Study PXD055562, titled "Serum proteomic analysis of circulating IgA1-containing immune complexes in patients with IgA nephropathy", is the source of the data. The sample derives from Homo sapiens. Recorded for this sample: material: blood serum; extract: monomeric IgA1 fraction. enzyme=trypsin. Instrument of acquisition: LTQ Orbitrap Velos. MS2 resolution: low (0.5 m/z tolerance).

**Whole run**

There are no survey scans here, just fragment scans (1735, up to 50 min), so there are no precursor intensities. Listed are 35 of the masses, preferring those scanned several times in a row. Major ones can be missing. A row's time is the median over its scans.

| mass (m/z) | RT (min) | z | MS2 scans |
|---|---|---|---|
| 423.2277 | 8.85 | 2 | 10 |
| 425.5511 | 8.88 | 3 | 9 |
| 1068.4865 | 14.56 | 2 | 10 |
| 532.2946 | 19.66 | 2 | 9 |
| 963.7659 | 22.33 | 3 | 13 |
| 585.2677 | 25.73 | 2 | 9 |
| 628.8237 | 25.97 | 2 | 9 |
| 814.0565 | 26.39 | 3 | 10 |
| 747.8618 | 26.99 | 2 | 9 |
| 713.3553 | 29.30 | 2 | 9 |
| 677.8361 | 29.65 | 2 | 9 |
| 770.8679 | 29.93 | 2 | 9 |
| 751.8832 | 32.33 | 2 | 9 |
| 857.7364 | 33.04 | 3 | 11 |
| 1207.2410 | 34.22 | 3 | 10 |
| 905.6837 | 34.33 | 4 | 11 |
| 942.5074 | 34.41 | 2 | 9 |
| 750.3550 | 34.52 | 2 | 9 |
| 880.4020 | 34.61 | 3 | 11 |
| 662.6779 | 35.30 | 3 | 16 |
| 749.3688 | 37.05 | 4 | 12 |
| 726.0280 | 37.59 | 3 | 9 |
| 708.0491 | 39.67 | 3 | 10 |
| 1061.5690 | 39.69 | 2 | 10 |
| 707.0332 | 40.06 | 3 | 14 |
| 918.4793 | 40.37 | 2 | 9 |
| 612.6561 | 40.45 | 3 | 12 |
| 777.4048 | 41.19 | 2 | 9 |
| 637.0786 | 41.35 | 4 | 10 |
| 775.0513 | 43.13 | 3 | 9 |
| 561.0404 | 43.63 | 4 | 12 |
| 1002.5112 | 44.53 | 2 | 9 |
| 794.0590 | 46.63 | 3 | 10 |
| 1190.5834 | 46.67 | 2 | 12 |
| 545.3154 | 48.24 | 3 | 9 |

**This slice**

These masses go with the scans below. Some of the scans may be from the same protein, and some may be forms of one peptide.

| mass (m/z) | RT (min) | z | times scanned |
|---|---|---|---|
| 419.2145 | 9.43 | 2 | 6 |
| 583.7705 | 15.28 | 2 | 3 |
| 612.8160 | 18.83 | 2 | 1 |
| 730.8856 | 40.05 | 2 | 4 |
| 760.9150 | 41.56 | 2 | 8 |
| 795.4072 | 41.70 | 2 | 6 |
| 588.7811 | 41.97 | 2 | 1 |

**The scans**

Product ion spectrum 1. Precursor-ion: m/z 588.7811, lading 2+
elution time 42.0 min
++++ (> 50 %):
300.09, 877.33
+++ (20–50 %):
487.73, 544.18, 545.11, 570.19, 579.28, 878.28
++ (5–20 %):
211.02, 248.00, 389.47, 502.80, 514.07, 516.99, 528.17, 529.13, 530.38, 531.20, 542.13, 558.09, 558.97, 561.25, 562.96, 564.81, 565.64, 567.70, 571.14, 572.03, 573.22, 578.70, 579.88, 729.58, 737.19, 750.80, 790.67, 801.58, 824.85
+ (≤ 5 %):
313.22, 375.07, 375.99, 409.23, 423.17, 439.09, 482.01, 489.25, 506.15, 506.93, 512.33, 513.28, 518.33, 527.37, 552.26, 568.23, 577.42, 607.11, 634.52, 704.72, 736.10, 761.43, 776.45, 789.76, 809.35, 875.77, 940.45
Peak labels:
b(5) 561.25
b(5)-17 544.18
p-18(2+) 579.88
Suggested sequence: NFADLEKNPE
Probability: 60%
Protein: Regulatory-associated protein of mTOR (RPTOR, Q8N122), if the peptide is right

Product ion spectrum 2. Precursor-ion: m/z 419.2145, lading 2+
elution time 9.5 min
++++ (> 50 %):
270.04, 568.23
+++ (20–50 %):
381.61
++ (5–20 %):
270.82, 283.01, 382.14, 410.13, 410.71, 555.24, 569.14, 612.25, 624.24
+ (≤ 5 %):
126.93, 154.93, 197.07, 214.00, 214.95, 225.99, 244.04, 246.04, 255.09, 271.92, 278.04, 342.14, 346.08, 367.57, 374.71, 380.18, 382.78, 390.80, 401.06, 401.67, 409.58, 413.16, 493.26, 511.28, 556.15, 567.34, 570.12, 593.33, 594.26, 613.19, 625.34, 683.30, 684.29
Peak labels:
y(5) 555.24
y(6) 612.25
y(7) 683.30
b(2) 154.93
b(3) 225.99
b(4) 283.01
y(6)-18 594.26
y(8)-18(2+) 381.61
p-18(2+) 410.13
y(5)+i 556.15
y(6)+i 613.19
y(7)+i 684.29
Suggested sequence: GPAGPPGER
Probability: 98%
Protein: Collagen alpha-1(V) chain (COL5A1, P20908) (or a close relative)

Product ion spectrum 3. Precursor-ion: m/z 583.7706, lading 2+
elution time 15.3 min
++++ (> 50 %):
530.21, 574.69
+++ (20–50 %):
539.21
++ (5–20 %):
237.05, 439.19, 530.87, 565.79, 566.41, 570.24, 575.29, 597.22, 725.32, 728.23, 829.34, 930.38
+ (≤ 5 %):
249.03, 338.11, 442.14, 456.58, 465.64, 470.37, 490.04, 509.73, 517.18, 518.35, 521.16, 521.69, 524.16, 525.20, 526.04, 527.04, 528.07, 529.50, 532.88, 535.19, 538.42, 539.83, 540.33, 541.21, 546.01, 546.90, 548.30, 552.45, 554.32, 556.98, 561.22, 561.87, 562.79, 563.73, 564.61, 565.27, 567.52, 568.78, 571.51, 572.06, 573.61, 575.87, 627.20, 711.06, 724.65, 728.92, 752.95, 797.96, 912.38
Peak labels:
y(2) 237.05
y(4) 439.19
y(6) 597.22
y(7) 725.32
b(4) 442.14
b(5) 570.24
b(6) 627.20
b(7) 728.23
b(8) 829.34
b(9) 930.38
p-18(2+) 574.69
Suggested sequence: QEPSQGTTTFA
Probability: 99%
Protein: Immunoglobulin heavy constant alpha 1 (IGHA1, P01876)

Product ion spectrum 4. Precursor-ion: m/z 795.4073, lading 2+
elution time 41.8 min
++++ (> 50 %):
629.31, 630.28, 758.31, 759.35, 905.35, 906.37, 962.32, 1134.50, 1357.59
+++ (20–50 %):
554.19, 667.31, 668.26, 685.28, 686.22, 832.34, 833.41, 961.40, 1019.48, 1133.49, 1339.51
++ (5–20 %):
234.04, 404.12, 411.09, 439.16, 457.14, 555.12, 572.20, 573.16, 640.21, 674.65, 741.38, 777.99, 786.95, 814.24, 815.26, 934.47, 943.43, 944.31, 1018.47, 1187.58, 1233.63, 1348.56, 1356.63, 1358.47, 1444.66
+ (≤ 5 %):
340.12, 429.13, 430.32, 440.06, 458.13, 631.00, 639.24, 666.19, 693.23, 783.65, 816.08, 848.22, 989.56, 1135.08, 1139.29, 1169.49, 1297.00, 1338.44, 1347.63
Peak labels:
y(2) 234.04
y(4) 404.12
y(6) 629.31
y(7) 758.31
y(8) 905.35
y(9) 1018.47
y(10) 1133.49
y(12) 1347.63
b(4) 457.14
b(5) 572.20
b(6) 685.28
b(7) 832.34
b(8) 961.40
b(12) 1356.63
y(7)-17 741.38
b(3)-18 340.12
b(4)-18 439.16
b(5)-18 554.19
b(6)-18 667.31
b(8)-18 943.43
b(10)-17 1169.49
b(12)-17 1339.51
a(4) 429.13
b(4)+i 458.13
b(5)+i 573.16
Suggested sequence: EIDVDIFEPQGISK
Probability: 99%
Protein: Inter-alpha-trypsin inhibitor heavy chain H1 (ITIH1, P19827)

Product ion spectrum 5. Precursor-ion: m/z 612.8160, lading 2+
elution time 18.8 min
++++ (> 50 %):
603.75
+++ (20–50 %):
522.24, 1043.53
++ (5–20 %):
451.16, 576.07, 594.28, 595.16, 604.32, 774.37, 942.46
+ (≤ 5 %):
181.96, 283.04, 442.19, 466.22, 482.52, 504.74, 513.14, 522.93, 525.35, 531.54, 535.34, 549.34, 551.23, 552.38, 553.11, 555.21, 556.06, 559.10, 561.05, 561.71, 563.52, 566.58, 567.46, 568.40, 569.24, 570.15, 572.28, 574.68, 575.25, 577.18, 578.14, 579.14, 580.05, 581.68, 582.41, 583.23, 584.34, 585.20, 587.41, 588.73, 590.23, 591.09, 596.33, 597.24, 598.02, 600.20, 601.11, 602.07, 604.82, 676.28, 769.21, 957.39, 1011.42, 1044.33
Peak labels:
y(2) 283.04
y(4) 451.16
y(6) 676.28
y(9) 957.39
b(6) 549.34
b(8) 774.37
b(10) 942.46
b(11) 1043.53
p-18(2+) 603.75
Suggested sequence: VPAPPSPQPATY
Probability: 99%
Protein: Immunoglobulin delta heavy chain (P0DOX3) (or a close relative)

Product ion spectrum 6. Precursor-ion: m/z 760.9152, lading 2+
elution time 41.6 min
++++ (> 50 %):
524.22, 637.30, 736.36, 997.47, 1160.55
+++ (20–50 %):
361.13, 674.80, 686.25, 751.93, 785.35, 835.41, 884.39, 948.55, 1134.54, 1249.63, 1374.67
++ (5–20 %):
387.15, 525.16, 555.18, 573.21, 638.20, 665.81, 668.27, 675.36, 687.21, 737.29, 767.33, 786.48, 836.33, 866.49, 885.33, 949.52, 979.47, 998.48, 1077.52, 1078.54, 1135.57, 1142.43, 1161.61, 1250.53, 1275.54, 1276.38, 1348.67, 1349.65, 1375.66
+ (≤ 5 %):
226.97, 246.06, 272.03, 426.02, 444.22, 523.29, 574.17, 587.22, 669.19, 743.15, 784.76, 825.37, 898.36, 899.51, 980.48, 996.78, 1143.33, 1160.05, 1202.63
Peak labels:
y(2) 246.06
y(3) 361.13
y(4) 524.22
y(5) 637.30
y(6) 736.36
y(7) 835.41
y(8) 948.55
y(9) 1077.52
y(10) 1134.54
y(11) 1249.63
y(12) 1348.67
y(12)(2+) 674.80
b(3) 272.03
b(4) 387.15
b(5) 444.22
b(6) 573.21
b(7) 686.25
b(8) 785.35
b(9) 884.39
b(10) 997.47
b(11) 1160.55
b(12) 1275.54
b(13) 1374.67
y(12)-18(2+) 665.81
b(5)-18 426.02
b(6)-18 555.18
b(7)-18 668.27
b(8)-18 767.33
b(9)-18 866.49
b(10)-18 979.47
b(11)-18 1142.43
p-18(2+) 751.93
y(4)+i 525.16
b(6)+i 574.17
y(5)+i 638.20
b(7)-18+i 669.19
b(7)+i 687.21
y(6)+i 737.29
b(8)+i 786.48
y(7)+i 836.33
b(9)+i 885.33
y(8)+i 949.52
b(10)+i 998.48
y(9)+i 1078.54
y(10)+i 1135.57
b(11)-18+i 1143.33
b(11)+i 1161.61
y(11)+i 1250.53
b(12)+i 1276.38
y(12)+i 1349.65
b(13)+i 1375.66
Suggested sequence: TAVDGELVVLYDVK
Probability: 99%
Protein: Inter-alpha-trypsin inhibitor heavy chain H2 (ITIH2, P19823)

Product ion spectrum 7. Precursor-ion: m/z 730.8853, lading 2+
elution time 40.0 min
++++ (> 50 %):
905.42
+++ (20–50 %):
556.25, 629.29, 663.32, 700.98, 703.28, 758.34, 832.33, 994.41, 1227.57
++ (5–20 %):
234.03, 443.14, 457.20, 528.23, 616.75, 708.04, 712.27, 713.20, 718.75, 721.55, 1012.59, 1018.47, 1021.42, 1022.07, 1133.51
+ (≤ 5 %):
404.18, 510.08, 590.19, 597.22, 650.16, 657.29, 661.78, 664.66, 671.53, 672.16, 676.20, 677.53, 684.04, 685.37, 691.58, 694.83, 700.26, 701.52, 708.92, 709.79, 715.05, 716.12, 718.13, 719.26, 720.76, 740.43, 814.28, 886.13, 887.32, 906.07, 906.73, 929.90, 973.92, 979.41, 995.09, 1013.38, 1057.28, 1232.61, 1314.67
Compared with scan 4, this peptide measures about 129.04 Da lighter. The peaks in common include scan 4's y(2), y(4), y(6), y(7), y(8), y(9) and y(10). Moved by the same mass: scan 4's b(5) to 443.14 (b(4) here), b(6) to 556.25 (b(5) here), b(7) to 703.28 (b(6) here), b(8) to 832.33 (b(7) here), b(12) to 1227.57 (b(11) here).
Peak labels:
y(2) 234.03
y(4) 404.18
y(6) 629.29
y(7) 758.34
y(8) 905.42
y(9) 1018.47
y(10) 1133.51
y(11) 1232.61
y(11)(2+) 616.75
b(4) 443.14
b(5) 556.25
b(6) 703.28
b(7) 832.33
b(11) 1227.57
b(12) 1314.67
y(7)-18 740.43
y(8)-18 887.32
b(6)-18 685.37
b(7)-18 814.28
a(5) 528.23
p-18(2+) 721.55
Suggested sequence: IDVDIFEPQGISK
Probability: 99%
Protein: Inter-alpha-trypsin inhibitor heavy chain H1 (ITIH1, P19827)

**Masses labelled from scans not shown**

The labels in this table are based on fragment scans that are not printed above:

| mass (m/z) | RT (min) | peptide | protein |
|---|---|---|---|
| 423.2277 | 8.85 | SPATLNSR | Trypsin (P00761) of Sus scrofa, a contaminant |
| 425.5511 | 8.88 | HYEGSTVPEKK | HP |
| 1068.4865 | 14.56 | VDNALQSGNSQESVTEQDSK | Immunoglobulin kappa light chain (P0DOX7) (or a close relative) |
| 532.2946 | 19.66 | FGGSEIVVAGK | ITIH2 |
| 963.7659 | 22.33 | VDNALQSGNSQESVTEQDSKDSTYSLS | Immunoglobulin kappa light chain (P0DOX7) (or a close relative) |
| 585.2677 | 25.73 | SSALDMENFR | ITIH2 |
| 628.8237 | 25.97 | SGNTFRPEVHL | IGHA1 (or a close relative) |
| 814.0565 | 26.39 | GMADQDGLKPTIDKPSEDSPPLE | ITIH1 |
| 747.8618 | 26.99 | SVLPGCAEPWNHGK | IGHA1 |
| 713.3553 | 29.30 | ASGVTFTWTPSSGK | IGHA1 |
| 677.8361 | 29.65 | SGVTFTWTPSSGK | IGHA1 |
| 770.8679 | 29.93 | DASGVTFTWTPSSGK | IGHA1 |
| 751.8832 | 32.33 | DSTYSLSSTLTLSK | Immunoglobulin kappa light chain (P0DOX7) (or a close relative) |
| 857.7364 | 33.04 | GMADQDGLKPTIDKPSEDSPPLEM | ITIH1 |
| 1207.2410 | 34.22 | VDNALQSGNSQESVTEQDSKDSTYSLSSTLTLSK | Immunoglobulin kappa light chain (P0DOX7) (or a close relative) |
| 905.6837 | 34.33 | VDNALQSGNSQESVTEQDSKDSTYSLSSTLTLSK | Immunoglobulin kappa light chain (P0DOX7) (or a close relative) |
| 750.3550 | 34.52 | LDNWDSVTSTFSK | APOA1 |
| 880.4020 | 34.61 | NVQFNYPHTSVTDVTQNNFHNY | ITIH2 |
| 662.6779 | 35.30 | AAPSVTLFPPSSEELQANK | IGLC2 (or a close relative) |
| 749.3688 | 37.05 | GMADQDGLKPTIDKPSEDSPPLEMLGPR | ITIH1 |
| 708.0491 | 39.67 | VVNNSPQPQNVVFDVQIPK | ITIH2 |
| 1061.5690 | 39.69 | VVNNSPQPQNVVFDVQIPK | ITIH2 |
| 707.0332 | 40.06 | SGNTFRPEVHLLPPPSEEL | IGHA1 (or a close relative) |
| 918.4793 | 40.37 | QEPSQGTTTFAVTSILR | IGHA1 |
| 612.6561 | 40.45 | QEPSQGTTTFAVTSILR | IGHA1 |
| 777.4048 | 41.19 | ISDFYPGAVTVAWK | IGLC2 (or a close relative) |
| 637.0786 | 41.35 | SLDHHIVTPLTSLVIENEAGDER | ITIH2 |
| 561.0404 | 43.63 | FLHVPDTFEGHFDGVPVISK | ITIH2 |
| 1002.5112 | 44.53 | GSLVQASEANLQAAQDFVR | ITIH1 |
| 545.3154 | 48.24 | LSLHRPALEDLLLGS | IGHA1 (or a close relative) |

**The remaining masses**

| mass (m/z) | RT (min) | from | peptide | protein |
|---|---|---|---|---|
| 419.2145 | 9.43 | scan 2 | GPAGPPGER | COL5A1 (or a close relative) |
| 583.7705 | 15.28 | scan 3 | QEPSQGTTTFA | IGHA1 |
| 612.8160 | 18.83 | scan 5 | VPAPPSPQPATY | Immunoglobulin delta heavy chain (P0DOX3) (or a close relative) |
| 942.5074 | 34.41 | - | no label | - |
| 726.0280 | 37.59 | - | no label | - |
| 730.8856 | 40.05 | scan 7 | IDVDIFEPQGISK | ITIH1 |
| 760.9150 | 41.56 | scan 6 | TAVDGELVVLYDVK | ITIH2 |
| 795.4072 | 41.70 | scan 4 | EIDVDIFEPQGISK | ITIH1 |
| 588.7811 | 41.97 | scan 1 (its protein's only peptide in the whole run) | NFADLEKNPE (uncertain) | RPTOR, if the peptide is right (rests on one peptide) |
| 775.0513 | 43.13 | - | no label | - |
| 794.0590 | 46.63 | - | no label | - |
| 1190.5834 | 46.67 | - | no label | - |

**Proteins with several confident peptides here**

- Scans 4 and 7: 2 peptides of Inter-alpha-trypsin inhibitor heavy chain H1 (ITIH1, P19827). These scans cover residues 191-204 of its 911 residues.